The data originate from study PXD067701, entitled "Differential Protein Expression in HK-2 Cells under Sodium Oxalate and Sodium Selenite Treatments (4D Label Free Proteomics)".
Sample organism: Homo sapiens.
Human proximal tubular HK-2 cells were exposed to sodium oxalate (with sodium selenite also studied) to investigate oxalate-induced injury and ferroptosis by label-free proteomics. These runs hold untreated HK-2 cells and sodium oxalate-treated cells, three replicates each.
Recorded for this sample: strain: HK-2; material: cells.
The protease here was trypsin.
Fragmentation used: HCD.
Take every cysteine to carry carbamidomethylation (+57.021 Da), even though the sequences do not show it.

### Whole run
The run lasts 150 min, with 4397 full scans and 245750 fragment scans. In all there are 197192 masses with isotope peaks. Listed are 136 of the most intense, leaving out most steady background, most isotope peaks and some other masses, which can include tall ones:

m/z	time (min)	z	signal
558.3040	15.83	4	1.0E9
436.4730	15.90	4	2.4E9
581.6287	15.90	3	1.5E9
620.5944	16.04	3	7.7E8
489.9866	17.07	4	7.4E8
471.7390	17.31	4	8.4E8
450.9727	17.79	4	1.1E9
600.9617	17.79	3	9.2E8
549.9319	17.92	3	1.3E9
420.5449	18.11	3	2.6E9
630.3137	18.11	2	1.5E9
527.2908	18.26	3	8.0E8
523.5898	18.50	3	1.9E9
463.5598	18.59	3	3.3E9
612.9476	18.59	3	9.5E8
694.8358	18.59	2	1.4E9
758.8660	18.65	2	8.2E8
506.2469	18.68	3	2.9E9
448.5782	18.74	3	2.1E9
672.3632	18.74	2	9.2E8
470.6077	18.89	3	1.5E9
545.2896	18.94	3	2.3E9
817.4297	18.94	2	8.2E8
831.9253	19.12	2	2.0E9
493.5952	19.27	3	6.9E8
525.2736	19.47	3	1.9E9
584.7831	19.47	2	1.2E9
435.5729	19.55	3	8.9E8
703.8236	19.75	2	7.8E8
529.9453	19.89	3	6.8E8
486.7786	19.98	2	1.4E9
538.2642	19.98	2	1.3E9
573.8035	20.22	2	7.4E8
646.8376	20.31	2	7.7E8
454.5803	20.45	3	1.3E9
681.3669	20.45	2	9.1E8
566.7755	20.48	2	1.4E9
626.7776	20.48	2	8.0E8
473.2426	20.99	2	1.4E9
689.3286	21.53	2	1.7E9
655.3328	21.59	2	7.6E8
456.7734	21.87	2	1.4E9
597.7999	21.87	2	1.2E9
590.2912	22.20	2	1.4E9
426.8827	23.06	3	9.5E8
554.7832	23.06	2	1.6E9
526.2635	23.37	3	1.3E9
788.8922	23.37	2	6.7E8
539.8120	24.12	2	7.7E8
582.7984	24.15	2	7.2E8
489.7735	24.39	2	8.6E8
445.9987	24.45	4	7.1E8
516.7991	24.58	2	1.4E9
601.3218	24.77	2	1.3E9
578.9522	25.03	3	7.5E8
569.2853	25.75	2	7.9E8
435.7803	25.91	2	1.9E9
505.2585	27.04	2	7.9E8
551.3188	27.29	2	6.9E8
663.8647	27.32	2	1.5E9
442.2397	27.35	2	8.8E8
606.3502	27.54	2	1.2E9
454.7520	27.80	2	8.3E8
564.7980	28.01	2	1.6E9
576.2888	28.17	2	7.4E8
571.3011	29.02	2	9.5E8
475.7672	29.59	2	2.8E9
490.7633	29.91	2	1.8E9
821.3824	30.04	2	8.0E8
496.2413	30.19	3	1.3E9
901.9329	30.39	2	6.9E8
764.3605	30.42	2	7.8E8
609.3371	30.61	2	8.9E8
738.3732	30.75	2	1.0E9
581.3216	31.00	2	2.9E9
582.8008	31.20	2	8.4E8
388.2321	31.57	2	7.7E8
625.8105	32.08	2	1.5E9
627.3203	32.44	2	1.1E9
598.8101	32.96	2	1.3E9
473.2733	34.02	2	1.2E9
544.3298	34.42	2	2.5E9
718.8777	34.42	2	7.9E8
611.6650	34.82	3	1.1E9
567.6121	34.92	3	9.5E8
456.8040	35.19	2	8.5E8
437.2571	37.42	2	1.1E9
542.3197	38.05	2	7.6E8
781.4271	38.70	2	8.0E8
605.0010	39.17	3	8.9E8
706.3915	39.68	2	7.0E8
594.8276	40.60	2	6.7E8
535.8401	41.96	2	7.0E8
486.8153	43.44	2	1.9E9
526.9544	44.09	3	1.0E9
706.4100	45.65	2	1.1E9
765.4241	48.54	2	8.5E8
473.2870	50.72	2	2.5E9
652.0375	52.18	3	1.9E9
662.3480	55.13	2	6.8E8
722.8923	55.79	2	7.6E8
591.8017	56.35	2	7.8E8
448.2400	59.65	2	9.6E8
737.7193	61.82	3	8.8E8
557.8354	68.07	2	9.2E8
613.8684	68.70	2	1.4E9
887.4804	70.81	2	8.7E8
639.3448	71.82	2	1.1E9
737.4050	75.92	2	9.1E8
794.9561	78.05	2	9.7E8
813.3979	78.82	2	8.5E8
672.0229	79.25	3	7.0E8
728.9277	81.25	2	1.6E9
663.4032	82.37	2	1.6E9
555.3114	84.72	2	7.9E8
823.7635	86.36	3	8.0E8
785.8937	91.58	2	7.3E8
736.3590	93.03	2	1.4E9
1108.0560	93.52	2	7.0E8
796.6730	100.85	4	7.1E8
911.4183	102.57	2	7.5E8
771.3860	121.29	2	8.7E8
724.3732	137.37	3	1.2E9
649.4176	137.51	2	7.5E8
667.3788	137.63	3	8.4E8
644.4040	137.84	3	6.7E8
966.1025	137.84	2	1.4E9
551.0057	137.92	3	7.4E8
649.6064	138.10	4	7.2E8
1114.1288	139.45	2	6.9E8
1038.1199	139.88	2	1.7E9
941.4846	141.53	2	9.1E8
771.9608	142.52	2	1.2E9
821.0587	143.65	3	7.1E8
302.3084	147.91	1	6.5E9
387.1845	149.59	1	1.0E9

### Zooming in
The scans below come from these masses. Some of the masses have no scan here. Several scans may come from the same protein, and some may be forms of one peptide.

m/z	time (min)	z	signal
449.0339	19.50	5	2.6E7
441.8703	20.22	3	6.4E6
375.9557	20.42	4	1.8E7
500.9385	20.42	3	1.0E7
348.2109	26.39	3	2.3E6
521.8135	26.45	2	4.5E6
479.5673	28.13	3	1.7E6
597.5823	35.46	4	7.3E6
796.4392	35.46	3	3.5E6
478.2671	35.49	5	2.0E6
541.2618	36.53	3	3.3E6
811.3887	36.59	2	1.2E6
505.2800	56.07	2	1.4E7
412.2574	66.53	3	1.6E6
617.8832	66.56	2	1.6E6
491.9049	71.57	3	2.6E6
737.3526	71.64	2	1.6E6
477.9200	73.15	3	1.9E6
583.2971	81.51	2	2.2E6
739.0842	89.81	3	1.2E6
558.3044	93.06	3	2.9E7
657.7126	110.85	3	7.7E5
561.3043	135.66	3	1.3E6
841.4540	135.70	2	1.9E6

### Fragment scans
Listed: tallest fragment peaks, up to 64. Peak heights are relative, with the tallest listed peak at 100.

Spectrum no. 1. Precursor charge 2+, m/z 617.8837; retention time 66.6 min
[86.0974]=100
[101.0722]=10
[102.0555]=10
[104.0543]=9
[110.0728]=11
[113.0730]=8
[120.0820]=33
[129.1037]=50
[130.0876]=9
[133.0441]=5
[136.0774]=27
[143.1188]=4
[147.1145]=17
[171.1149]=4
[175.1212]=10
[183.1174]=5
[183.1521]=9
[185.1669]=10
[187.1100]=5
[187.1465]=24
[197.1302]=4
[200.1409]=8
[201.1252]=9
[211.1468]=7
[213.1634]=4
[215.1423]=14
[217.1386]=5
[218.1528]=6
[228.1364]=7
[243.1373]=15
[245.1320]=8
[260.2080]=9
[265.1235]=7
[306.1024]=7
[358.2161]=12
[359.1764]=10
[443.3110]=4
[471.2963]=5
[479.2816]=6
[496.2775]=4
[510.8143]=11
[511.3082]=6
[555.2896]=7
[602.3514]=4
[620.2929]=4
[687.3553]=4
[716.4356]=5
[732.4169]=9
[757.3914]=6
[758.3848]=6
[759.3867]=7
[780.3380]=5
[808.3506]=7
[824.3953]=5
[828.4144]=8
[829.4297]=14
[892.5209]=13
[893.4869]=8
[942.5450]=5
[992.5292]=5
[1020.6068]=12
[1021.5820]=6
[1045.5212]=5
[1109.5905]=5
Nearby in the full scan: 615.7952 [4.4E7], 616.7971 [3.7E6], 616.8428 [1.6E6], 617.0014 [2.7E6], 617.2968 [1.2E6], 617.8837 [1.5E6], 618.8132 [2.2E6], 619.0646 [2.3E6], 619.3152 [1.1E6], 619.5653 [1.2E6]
Shortlist:
#1 TLKDFVTVLAK: highly likely
Fragment annotation:
ion	m/z
imm L/I	86.0974
y1-18	129.1037
imm F	120.0820
a2	187.1465
y1	147.1145
b2	215.1423
y8	892.5209
y9	1020.6068
y9^2	510.8143
y1-17	130.0876
y2-17	201.1252
y2-18	200.1409
y2	218.1528
b2-18	197.1302

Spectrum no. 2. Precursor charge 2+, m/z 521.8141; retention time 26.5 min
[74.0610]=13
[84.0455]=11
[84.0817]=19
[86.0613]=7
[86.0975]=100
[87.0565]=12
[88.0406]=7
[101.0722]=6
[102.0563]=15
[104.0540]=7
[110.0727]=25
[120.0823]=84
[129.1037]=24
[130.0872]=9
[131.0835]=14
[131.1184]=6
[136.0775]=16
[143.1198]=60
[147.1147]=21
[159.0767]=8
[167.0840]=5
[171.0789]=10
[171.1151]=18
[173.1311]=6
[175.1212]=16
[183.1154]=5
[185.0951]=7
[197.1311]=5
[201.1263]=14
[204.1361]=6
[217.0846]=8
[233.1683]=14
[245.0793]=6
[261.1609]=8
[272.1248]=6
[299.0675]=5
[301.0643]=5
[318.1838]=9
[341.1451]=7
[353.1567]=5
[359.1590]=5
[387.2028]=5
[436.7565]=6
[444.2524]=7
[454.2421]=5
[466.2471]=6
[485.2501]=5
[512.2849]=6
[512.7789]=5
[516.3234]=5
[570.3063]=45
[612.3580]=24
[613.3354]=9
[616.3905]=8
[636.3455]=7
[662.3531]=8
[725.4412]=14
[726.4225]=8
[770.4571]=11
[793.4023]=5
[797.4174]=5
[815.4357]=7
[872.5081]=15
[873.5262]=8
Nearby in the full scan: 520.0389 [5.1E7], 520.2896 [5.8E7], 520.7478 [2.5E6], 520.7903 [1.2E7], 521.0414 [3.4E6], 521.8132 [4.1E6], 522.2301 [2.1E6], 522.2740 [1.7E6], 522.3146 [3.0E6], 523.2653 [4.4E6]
Shortlist:
#1 GIFLTNHIK: highly likely
Fragment annotation:
ion	m/z
imm L/I	86.0975
imm F	120.0823
a2	143.1198
imm H	110.0727
y5	612.3580
y1-18	129.1037
y1	147.1147
imm K-17	84.0817
b2	171.1151
y7	872.5081
int IF-28	233.1683
y6	725.4412
imm T	74.0610
imm N	87.0565
y1-17	130.0872
b3	318.1838
int IF	261.1609
int LTNH	466.2471
y7^2	436.7565

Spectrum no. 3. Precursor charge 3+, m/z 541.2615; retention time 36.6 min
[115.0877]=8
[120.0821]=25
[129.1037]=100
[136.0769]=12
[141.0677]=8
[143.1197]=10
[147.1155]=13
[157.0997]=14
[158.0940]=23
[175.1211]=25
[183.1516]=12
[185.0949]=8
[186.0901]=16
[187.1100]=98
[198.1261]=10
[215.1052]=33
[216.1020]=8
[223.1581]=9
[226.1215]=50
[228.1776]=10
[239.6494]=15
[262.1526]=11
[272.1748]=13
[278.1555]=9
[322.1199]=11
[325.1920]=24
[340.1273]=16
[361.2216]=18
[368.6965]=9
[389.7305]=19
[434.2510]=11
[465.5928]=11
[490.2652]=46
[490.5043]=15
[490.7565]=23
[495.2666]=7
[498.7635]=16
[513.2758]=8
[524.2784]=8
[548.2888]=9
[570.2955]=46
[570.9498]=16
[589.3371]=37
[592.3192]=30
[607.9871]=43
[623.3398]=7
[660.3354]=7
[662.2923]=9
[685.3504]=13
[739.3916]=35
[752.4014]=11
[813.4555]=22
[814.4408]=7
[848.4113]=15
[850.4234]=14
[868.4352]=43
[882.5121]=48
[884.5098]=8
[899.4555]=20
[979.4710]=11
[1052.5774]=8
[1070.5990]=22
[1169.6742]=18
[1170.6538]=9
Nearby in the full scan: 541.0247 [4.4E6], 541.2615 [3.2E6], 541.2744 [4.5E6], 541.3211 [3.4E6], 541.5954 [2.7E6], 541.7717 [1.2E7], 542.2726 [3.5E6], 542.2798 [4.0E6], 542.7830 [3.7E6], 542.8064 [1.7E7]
Shortlist:
#1 NAINTEMYHEIMR: highly likely
Fragment annotation:
ion	m/z
y1	175.1211
a2	158.0940
b2	186.0901
y6	848.4113
y5	685.3504
imm Y	136.0769
y7	979.4710
y10^2	662.2923
y4	548.2888

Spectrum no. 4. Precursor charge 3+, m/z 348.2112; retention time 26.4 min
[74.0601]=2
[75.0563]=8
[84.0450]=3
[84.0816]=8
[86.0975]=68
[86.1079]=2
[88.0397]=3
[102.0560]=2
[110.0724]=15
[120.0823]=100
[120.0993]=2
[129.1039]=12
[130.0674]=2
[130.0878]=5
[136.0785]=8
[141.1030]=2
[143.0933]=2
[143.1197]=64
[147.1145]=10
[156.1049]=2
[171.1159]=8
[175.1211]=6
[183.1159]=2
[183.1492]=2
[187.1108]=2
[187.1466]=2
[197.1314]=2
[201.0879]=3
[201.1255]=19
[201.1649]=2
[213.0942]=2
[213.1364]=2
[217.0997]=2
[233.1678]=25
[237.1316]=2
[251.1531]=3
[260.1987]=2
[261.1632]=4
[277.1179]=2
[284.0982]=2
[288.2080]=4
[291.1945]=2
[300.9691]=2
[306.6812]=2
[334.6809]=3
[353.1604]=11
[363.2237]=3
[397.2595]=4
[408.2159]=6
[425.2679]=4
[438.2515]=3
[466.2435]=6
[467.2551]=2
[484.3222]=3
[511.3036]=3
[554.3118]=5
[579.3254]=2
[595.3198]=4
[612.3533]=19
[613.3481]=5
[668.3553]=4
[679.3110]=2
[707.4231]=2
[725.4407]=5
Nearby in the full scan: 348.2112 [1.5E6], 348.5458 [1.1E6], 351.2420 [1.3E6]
The same neutral mass as scan 2, in a different charge state and at about the same time. Shared peaks include that scan's b2, y1, y5 and y6.
Shortlist:
#1 GIFLTNHIK: almost certain
Fragment annotation:
ion	m/z
imm F	120.0823
imm L/I	86.0975
a2	143.1197
int IF-28	233.1678
y5	612.3533
imm H	110.0724
y1-18	129.1039
int TNH	353.1604
y1	147.1145
b2	171.1159
imm K-17	84.0816
int LTNH	466.2435
y1-17	130.0878
y6	725.4407
int IF	261.1632
y5-17	595.3198
y3	397.2595
y6^2	363.2237
int HI	251.1531
y4	511.3036
y1^2	74.0601
y2	260.1987
y5^2	306.6812
y6-18	707.4231

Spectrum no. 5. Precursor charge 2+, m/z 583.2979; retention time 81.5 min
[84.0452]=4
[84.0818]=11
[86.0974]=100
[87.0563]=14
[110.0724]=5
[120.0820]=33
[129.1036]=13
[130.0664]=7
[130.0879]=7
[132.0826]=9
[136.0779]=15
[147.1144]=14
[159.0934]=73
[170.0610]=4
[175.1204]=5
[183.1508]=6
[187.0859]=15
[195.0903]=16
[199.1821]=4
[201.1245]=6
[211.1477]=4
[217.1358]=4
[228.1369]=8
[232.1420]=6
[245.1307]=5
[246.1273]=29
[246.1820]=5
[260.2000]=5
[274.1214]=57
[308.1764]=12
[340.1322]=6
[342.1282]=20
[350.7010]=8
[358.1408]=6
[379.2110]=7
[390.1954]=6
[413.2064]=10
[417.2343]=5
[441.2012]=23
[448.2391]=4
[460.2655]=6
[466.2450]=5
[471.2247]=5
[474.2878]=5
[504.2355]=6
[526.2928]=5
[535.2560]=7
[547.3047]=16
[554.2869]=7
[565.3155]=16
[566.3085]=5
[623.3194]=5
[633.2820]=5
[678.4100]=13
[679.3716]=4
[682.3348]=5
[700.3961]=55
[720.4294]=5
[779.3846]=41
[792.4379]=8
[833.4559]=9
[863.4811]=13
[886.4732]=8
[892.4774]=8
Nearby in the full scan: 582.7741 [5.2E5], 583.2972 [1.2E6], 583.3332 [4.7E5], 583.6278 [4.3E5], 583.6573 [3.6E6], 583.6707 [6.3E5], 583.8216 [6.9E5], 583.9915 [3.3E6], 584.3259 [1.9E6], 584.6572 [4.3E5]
Shortlist:
#1 SWIPFMQEK: almost certain
Fragment annotation:
ion	m/z
imm L/I	86.0974
imm W	159.0934
b2	274.1214
y6	779.3846
imm F	120.0820
a2	246.1273
y1	147.1144
y1-18	129.1036
imm K-17	84.0818
y7	892.4774
y1-17	130.0879
y4	535.2560
int IP-28	183.1508
y6^2	390.1954
int PFMQ	504.2355
int PF	245.1307
b4-18	466.2450
y5	682.3348
imm E-18	84.0452
int PF-28	217.1358
int IP	211.1477

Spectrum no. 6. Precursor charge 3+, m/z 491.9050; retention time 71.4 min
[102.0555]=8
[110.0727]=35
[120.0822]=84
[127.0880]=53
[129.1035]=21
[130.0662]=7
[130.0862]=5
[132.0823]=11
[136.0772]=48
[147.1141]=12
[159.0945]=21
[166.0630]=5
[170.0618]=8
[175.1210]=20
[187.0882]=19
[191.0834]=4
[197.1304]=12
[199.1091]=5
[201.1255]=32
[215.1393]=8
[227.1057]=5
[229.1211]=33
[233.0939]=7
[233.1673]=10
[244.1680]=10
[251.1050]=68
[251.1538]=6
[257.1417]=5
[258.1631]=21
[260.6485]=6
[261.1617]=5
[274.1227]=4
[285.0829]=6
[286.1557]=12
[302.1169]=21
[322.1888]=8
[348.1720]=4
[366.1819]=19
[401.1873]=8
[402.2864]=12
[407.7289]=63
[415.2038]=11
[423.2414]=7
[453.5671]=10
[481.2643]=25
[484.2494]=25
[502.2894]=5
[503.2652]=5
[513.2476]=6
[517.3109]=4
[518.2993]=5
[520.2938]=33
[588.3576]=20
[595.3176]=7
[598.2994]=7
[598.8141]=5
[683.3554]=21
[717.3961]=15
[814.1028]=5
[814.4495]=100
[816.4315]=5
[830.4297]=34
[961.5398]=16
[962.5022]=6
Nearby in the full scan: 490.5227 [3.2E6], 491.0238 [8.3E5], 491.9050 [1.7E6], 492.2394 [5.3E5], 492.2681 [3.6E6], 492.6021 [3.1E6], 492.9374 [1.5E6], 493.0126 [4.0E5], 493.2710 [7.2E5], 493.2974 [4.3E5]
Shortlist:
#1 DYDIHFYPTFR: almost certain
Fragment annotation:
ion	m/z
imm F	120.0822
a2	251.1050
imm Y	136.0772
imm H	110.0727
y6	830.4297
y4	520.2938
y7^2	484.2494
y5	683.3554
y1	175.1210
int DIH	366.1819
y2	322.1888
y3	423.2414
y9^2	598.2994
y4^2	260.6485
int DIHF	513.2476
y4-18	502.2894
y4-17	503.2652

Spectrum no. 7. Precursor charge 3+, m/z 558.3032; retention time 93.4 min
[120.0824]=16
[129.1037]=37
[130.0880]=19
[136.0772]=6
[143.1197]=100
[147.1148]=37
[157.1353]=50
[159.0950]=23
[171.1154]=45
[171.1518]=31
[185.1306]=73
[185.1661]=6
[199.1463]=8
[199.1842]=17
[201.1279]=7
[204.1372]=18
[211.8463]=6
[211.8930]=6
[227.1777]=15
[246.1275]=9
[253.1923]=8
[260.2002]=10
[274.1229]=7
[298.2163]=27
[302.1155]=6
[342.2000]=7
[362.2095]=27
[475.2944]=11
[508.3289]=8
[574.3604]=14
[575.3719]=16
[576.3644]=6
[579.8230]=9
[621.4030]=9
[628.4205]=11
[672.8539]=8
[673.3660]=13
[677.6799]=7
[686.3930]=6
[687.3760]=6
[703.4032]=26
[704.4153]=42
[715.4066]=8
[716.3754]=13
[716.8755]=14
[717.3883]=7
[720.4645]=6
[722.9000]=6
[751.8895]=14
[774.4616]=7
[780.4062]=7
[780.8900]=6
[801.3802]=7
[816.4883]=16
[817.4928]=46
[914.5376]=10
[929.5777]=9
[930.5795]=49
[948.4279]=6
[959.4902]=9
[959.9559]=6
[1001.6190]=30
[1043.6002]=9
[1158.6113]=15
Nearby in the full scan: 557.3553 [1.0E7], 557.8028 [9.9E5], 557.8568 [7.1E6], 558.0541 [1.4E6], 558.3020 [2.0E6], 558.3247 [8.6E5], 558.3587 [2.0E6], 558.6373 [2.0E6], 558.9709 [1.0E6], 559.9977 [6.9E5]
Shortlist:
#1 GLASWDEGHVLTFLK: almost certain
Fragment annotation:
ion	m/z
a2	143.1197
b2	171.1154
y1	147.1148
y1-18	129.1037
int LTF	362.2095
imm W	159.0950
y1-17	130.0880
y3^2	204.1372
imm F	120.0824
y10	1158.6113
y13^2	751.8895
y12^2 M+1	716.8755
y12^2	716.3754
int LTFL	475.2944
y2	260.2002
y8	914.5376
y5	621.4030
y9	1043.6002
y10^2	579.8230
y11^2	672.8539
y6	720.4645

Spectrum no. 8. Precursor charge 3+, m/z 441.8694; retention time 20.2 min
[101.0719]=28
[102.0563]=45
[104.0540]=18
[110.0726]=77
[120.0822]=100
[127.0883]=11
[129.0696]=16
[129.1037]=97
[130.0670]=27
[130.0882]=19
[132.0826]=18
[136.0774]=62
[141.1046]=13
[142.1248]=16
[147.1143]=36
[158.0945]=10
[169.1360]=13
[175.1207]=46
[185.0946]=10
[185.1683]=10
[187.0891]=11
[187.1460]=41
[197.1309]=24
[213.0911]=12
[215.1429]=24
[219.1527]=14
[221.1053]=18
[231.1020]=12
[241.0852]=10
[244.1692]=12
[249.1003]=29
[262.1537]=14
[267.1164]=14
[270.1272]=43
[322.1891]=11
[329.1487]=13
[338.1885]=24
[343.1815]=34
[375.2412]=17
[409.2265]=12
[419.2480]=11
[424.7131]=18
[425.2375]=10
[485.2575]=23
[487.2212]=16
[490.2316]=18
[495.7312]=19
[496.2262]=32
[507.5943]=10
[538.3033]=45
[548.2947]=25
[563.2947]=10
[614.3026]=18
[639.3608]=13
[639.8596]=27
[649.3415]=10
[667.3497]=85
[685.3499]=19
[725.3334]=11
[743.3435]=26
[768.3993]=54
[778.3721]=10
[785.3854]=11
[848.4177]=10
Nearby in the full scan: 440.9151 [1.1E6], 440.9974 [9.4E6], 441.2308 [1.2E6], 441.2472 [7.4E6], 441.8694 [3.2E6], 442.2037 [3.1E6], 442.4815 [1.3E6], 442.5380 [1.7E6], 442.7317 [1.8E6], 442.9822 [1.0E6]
Compared with scan 3, this peptide measures about 298.18 Da lighter. Recurring here: that scan's y1, y4, y5 and y6.
Shortlist:
#1 NTEMYHEIMR: highly likely
#2 EWQHEEFYR: less likely
The fragments do not clearly separate these candidates.
Fragment annotation, taking the likeliest candidate:
ion	m/z
y5-18	667.3497
imm H	110.0726
imm Y	136.0774
y1	175.1207
imm E	102.0563
y5^2	343.1815
y4	548.2947
y5	685.3499
imm M	104.0540
y6^2	424.7131
y7^2	490.2316
y3	419.2480
y1-17	158.0945
y6	848.4177

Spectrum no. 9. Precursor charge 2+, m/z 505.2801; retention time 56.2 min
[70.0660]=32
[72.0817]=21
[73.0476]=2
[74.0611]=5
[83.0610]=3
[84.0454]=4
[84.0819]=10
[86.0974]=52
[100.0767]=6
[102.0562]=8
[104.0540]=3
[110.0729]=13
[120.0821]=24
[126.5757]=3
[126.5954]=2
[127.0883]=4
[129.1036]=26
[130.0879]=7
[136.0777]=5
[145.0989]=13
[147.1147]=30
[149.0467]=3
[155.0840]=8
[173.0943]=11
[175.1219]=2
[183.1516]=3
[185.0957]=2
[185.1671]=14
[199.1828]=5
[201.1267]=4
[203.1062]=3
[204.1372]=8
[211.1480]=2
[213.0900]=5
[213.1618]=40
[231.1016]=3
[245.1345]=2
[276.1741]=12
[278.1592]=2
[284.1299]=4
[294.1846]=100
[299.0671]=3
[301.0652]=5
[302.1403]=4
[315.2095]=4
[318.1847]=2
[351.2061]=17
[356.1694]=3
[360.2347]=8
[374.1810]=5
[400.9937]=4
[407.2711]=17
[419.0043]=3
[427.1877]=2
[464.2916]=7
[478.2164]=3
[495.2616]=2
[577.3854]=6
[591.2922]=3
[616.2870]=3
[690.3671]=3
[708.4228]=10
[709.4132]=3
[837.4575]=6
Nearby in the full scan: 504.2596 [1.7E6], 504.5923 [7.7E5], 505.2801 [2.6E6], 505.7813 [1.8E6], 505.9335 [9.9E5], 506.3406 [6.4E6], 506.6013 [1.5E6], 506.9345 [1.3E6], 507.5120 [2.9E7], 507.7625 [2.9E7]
Shortlist:
#1 ATEMLIFGK: almost certain
Fragment annotation:
ion	m/z
imm L/I	86.0974
y1	147.1147
y1-18	129.1036
imm F	120.0821
y3	351.2061
a2	145.0989
b2	173.0943
imm K-17	84.0819
y6	708.4228
imm E	102.0562
b2-18	155.0840
y2	204.1372
y1-17	130.0879
y4	464.2916
y7	837.4575
y5	577.3854
imm T	74.0611
int EML	374.1810
b3-18	284.1299
imm E-18	84.0454
b3	302.1403
imm M	104.0540
int EML-18	356.1694
int IFG	318.1847

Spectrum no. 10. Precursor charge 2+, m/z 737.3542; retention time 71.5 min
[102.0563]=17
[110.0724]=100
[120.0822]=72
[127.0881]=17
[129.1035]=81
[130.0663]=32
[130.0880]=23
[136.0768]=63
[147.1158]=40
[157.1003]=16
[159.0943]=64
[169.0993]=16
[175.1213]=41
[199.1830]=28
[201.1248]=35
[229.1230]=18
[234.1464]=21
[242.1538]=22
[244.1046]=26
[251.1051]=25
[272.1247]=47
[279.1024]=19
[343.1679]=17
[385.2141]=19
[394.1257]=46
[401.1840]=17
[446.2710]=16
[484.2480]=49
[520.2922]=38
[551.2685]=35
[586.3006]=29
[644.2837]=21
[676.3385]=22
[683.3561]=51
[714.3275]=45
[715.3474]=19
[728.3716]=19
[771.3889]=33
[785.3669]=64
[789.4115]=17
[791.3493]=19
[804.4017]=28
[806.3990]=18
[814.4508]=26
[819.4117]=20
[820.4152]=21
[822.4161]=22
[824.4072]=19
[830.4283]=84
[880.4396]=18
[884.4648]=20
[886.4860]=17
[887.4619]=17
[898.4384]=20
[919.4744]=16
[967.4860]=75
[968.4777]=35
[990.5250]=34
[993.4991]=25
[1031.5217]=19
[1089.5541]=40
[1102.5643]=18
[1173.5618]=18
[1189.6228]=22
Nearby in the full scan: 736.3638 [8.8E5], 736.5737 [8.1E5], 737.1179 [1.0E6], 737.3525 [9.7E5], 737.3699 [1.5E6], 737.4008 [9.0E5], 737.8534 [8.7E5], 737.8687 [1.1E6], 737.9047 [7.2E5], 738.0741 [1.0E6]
The same neutral mass as scan 6, at another charge and at about the same time. Shared peaks include scan 6's y1, y4, y5, y6 and y7^2.
Shortlist:
#1 DYDIHFYPTFR: almost certain
Fragment annotation:
ion	m/z
imm H	110.0724
y6	830.4283
y7	967.4860
imm F	120.0822
imm Y	136.0768
y5	683.3561
y7^2	484.2480
b3	394.1257
y1	175.1213
y4	520.2922
a2	251.1051
b5	644.2837
b2	279.1024
b6	791.3493

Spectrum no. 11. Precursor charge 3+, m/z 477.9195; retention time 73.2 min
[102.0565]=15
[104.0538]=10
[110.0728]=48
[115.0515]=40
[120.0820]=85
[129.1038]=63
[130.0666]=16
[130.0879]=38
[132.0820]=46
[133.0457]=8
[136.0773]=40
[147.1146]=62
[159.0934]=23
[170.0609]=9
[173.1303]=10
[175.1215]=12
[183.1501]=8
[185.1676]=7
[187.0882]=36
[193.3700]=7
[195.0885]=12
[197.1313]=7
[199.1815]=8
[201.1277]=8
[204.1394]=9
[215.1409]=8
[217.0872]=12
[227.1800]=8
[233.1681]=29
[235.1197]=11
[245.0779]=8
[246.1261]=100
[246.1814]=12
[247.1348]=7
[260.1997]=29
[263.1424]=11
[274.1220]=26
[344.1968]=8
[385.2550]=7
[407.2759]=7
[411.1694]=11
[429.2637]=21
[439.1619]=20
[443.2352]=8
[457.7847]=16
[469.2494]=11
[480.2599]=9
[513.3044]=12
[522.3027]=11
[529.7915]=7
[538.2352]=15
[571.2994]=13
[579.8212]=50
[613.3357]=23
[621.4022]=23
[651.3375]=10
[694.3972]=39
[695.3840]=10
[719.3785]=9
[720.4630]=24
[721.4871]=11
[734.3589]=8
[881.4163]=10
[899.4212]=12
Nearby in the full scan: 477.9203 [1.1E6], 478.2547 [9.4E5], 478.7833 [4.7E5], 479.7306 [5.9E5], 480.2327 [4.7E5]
Relative to scan 7, the neutral mass is about 241.15 Da lighter. Shared peaks include scan 7's y1, y2, y3^2, y5, y6 and y10^2.
Shortlist:
#1 SWDEGHVLTFLK: almost certain
Fragment annotation:
ion	m/z
a2	246.1261
imm F	120.0820
y1-18	129.1038
y1	147.1146
y10^2	579.8212
imm H	110.0728
y1-17	130.0879
y2	260.1997
b2	274.1220
y6	720.4630
imm W	159.0934
y5	621.4022
y7^2	429.2637
int DEGH	439.1619
y8^2	457.7847
imm E	102.0565
y10-17^2	571.2994
int GH	195.0885
y9-18^2	513.3044
y9^2	522.3027
y3^2	204.1394
int DE	245.0779
int LT	215.1409
int LT-18	197.1313
y3	407.2759

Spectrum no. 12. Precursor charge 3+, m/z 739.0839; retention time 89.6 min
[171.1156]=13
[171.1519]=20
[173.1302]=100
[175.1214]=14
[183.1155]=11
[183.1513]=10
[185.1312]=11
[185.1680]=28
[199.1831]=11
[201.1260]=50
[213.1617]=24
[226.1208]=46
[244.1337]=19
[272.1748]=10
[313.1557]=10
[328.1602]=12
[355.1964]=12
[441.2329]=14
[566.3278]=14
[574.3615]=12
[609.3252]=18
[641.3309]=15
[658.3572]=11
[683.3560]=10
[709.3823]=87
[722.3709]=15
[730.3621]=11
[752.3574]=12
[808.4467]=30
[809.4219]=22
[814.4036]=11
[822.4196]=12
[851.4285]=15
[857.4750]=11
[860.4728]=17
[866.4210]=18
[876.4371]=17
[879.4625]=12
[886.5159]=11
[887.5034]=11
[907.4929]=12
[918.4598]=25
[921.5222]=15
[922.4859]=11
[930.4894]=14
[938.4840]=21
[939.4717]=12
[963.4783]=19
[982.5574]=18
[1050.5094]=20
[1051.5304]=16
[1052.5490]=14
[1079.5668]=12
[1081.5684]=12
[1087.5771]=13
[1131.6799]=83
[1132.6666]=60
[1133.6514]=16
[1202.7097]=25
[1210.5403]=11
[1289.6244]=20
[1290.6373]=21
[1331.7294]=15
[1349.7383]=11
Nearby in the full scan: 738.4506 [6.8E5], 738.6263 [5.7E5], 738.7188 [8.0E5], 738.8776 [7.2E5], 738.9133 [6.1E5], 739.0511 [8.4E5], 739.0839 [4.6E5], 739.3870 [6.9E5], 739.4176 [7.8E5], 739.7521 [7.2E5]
Shortlist:
#1 GSVISPTELEAPILVPHTAQR: highly likely
Fragment annotation:
ion	m/z
y6	709.3823
y10	1131.6799
b3-18	226.1208
y7	808.4467
y11	1202.7097
b3	244.1337
y8	921.5222
y12	1331.7294
y1	175.1214
y10^2	566.3278
y6^2	355.1964
Likely also present: FDDGAVFLAACSSGDTDEVLK (3+), giving y8 876.4371, y9 963.4783, y10 1050.5094, y11 1210.5403

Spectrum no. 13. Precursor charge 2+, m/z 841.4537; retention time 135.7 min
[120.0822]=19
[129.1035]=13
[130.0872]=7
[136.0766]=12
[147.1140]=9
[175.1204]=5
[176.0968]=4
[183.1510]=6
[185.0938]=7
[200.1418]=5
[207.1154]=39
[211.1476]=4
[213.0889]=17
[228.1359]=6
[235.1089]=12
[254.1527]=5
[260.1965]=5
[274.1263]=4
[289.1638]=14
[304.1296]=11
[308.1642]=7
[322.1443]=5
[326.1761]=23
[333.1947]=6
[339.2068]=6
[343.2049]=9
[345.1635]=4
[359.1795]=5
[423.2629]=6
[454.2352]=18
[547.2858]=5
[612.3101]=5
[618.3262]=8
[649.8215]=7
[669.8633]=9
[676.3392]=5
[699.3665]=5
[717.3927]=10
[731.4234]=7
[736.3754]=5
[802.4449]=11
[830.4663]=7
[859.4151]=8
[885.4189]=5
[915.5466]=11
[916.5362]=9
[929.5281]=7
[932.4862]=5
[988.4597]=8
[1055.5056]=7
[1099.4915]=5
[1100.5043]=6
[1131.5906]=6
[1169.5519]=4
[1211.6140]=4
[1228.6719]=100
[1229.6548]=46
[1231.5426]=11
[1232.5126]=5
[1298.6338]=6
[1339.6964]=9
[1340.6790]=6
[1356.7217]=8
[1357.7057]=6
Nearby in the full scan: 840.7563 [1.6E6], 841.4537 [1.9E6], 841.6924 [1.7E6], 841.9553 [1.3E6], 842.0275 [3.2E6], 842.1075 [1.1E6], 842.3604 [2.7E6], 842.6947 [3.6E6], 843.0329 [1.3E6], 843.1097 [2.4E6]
Shortlist:
#1 DPIQPSDVLSLLDNR: almost certain
Fragment annotation:
ion	m/z
y11	1228.6719
b3	326.1761
b4	454.2352
b2	213.0889
y2	289.1638
y6	717.3927
y12-18^2	669.8633
y12-17	1339.6964
y12	1356.7217
a2	185.0938
b3-18	308.1642
y8	929.5281
y7	830.4663
int PIQ	339.2068
y10	1131.5906
y6-18	699.3665
y1	175.1204
y11-17	1211.6140

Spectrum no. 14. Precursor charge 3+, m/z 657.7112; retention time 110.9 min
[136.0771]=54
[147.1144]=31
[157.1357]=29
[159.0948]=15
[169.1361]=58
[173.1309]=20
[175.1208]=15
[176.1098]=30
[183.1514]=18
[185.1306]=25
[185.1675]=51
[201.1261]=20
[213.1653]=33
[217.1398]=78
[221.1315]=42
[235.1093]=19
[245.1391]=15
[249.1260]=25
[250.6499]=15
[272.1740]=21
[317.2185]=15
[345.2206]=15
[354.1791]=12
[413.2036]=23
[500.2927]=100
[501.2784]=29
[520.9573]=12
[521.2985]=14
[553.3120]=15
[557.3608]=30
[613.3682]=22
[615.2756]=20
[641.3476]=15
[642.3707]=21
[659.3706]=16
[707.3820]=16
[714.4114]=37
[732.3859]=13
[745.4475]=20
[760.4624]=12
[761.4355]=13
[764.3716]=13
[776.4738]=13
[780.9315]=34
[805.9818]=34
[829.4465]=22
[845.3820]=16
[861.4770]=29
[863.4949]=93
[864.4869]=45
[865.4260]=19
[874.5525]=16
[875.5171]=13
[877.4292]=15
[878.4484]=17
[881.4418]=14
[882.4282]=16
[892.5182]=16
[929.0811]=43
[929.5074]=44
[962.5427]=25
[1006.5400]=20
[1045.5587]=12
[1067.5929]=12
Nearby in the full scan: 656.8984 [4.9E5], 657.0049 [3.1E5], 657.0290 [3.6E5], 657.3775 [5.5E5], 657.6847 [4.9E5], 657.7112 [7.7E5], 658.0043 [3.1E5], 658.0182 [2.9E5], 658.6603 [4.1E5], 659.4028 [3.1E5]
Shortlist: not identified

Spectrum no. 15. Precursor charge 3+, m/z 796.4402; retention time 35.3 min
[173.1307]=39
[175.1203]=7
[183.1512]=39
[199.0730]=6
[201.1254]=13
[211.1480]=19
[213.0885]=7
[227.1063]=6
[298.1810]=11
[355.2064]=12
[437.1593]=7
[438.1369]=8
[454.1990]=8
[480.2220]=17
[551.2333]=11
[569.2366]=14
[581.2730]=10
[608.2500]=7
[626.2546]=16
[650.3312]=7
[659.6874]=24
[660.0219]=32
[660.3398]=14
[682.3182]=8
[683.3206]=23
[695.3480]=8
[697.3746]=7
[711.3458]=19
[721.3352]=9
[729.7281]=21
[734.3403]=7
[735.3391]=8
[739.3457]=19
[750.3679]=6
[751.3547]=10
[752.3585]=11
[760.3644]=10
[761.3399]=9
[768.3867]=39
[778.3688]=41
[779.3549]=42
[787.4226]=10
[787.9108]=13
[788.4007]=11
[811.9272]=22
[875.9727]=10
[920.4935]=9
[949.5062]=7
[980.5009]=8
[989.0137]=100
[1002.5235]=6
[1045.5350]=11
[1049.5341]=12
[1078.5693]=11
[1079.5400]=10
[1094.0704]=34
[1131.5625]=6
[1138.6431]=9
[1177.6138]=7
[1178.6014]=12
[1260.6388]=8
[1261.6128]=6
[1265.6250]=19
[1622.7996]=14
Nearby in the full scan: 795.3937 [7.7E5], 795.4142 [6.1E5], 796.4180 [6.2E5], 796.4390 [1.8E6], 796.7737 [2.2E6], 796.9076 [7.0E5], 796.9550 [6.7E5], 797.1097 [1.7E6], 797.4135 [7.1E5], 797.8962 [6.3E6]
Shortlist:
#1 SLPLPEKPHKEENSEIVVWR: highly likely
Fragment annotation:
ion	m/z
y16^2	989.0137
a2	173.1307
y18^2	1094.0704
y13^2	811.9272
y18^3	729.7281
y13	1622.7996
b2	201.1254
b3	298.1810
y17^2	1045.5350
y14^2	875.9727
y16-17^2	980.5009
y10	1260.6388
y17^3	697.3746
y1	175.1203
y9	1131.5625
y8	1002.5235

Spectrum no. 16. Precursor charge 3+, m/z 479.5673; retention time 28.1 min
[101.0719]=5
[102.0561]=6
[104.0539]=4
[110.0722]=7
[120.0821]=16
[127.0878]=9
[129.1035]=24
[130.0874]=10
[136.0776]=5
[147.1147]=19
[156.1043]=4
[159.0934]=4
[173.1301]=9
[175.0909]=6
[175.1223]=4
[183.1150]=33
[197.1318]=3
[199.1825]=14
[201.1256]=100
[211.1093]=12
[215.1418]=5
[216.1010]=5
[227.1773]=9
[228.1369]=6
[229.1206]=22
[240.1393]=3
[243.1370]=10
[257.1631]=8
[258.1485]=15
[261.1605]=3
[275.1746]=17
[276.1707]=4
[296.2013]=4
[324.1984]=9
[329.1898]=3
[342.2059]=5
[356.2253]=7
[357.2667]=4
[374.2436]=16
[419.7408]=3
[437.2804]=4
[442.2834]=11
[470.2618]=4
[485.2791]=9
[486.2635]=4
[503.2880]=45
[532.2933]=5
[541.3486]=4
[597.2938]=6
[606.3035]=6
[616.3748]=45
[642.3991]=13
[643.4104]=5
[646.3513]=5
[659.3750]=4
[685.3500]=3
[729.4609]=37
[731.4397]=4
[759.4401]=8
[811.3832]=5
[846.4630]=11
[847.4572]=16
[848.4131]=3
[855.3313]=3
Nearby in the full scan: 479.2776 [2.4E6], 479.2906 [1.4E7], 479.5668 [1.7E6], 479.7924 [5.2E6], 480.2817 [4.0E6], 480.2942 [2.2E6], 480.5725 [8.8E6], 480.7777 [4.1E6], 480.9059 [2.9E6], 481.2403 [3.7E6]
Shortlist:
#1 INTEMYHEIMR: less likely
Fragment annotation:
ion	m/z
b2-17	211.1093
imm H	110.0722
imm E	102.0561
b2	228.1369
imm Y	136.0776
y1	175.1223
imm M	104.0539
y6	848.4131
y5	685.3500

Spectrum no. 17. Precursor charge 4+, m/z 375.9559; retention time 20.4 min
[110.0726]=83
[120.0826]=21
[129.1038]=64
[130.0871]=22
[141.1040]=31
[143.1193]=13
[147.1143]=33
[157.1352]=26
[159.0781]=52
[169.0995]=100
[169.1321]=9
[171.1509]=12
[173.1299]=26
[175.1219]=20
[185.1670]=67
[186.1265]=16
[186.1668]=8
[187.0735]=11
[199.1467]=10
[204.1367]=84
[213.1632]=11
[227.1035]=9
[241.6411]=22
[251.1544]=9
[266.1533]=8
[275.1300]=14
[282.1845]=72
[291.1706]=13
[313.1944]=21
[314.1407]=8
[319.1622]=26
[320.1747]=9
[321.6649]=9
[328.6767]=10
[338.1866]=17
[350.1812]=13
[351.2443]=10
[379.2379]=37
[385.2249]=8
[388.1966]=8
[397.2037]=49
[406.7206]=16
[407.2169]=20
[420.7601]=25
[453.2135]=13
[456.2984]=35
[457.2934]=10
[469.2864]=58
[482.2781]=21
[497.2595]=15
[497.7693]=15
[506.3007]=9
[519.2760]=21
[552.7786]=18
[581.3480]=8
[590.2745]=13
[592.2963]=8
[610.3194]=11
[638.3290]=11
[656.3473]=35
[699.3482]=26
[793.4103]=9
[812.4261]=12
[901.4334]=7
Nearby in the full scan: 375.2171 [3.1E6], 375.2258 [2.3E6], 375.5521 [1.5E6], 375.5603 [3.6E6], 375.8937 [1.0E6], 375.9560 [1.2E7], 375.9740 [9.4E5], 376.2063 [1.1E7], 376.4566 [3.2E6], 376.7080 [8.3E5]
Shortlist:
#1 PALPESLHHSLDGK: almost certain
Fragment annotation:
ion	m/z
b2	169.0995
y2	204.1367
imm H	110.0726
b3	282.1845
y1-18	129.1038
y7^2	397.2037
b4	379.2379
y6	656.3473
y1	147.1143
a2	141.1040
y3	319.1622
y1-17	130.0871
y5	519.2760
y11^3	407.2169
y10-18^2	552.7786
int SLH	338.1866
y2-18	186.1265
y9^2	497.2595
int HH	275.1300
int HSLD	453.2135
y6-18	638.3290
y11^2	610.3194
y6^2	328.6767
a4	351.2443
int LH	251.1544
y7	793.4103
int PE	227.1035
int SLH-18	320.1747
int PES	314.1407
y7-18^2	388.1966

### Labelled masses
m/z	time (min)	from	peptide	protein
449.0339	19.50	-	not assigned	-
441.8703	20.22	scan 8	NTEMYHEIMR	ECI2
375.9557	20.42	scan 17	PALPESLHHSLDGK	QSOX2
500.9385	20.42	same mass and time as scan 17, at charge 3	PALPESLHHSLDGK	QSOX2
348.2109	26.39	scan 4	GIFLTNHIK	QSOX2
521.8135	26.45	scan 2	GIFLTNHIK	QSOX2
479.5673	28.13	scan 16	INTEMYHEIMR (only a guess)	ECI2, if the peptide is right
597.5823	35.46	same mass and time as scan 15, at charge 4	SLPLPEKPHKEENSEIVVWR	QSOX2
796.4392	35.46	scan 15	SLPLPEKPHKEENSEIVVWR	QSOX2
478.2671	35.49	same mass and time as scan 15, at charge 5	SLPLPEKPHKEENSEIVVWR	QSOX2
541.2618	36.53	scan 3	NAINTEMYHEIMR	ECI2
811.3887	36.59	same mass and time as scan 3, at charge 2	NAINTEMYHEIMR	ECI2
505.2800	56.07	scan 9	ATEMLIFGK	ECI2
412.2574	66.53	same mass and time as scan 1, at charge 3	TLKDFVTVLAK	QSOX2
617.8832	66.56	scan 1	TLKDFVTVLAK	QSOX2
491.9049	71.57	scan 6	DYDIHFYPTFR	QSOX2
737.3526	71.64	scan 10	DYDIHFYPTFR	QSOX2
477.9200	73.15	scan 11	SWDEGHVLTFLK	QSOX2
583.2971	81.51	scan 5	SWIPFMQEK	OGA
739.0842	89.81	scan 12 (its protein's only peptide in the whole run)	GSVISPTELEAPILVPHTAQR	VPS52 (rests on one peptide)
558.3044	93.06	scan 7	GLASWDEGHVLTFLK	QSOX2
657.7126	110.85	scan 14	not assigned	-
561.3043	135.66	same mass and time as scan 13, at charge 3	DPIQPSDVLSLLDNR	QSOX2
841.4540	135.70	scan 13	DPIQPSDVLSLLDNR	QSOX2

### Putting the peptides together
- Scans 1, 2, 4, 6, 7, 10, 11, 13, 15 and 17: 8 peptides of Sulfhydryl oxidase 2 (QSOX2, Q6ZRP7). These scans cover residues 133-143, 192-206, 296-315, 352-362, 406-414, 545-559 and 619-632 of its 698 residues.
- Scans 3, 8 and 9: 3 peptides of Enoyl-CoA delta isomerase 2 (ECI2, O75521). These scans cover residues 162-174 and 296-304 of its 394 residues. Scan 16 may belong here too.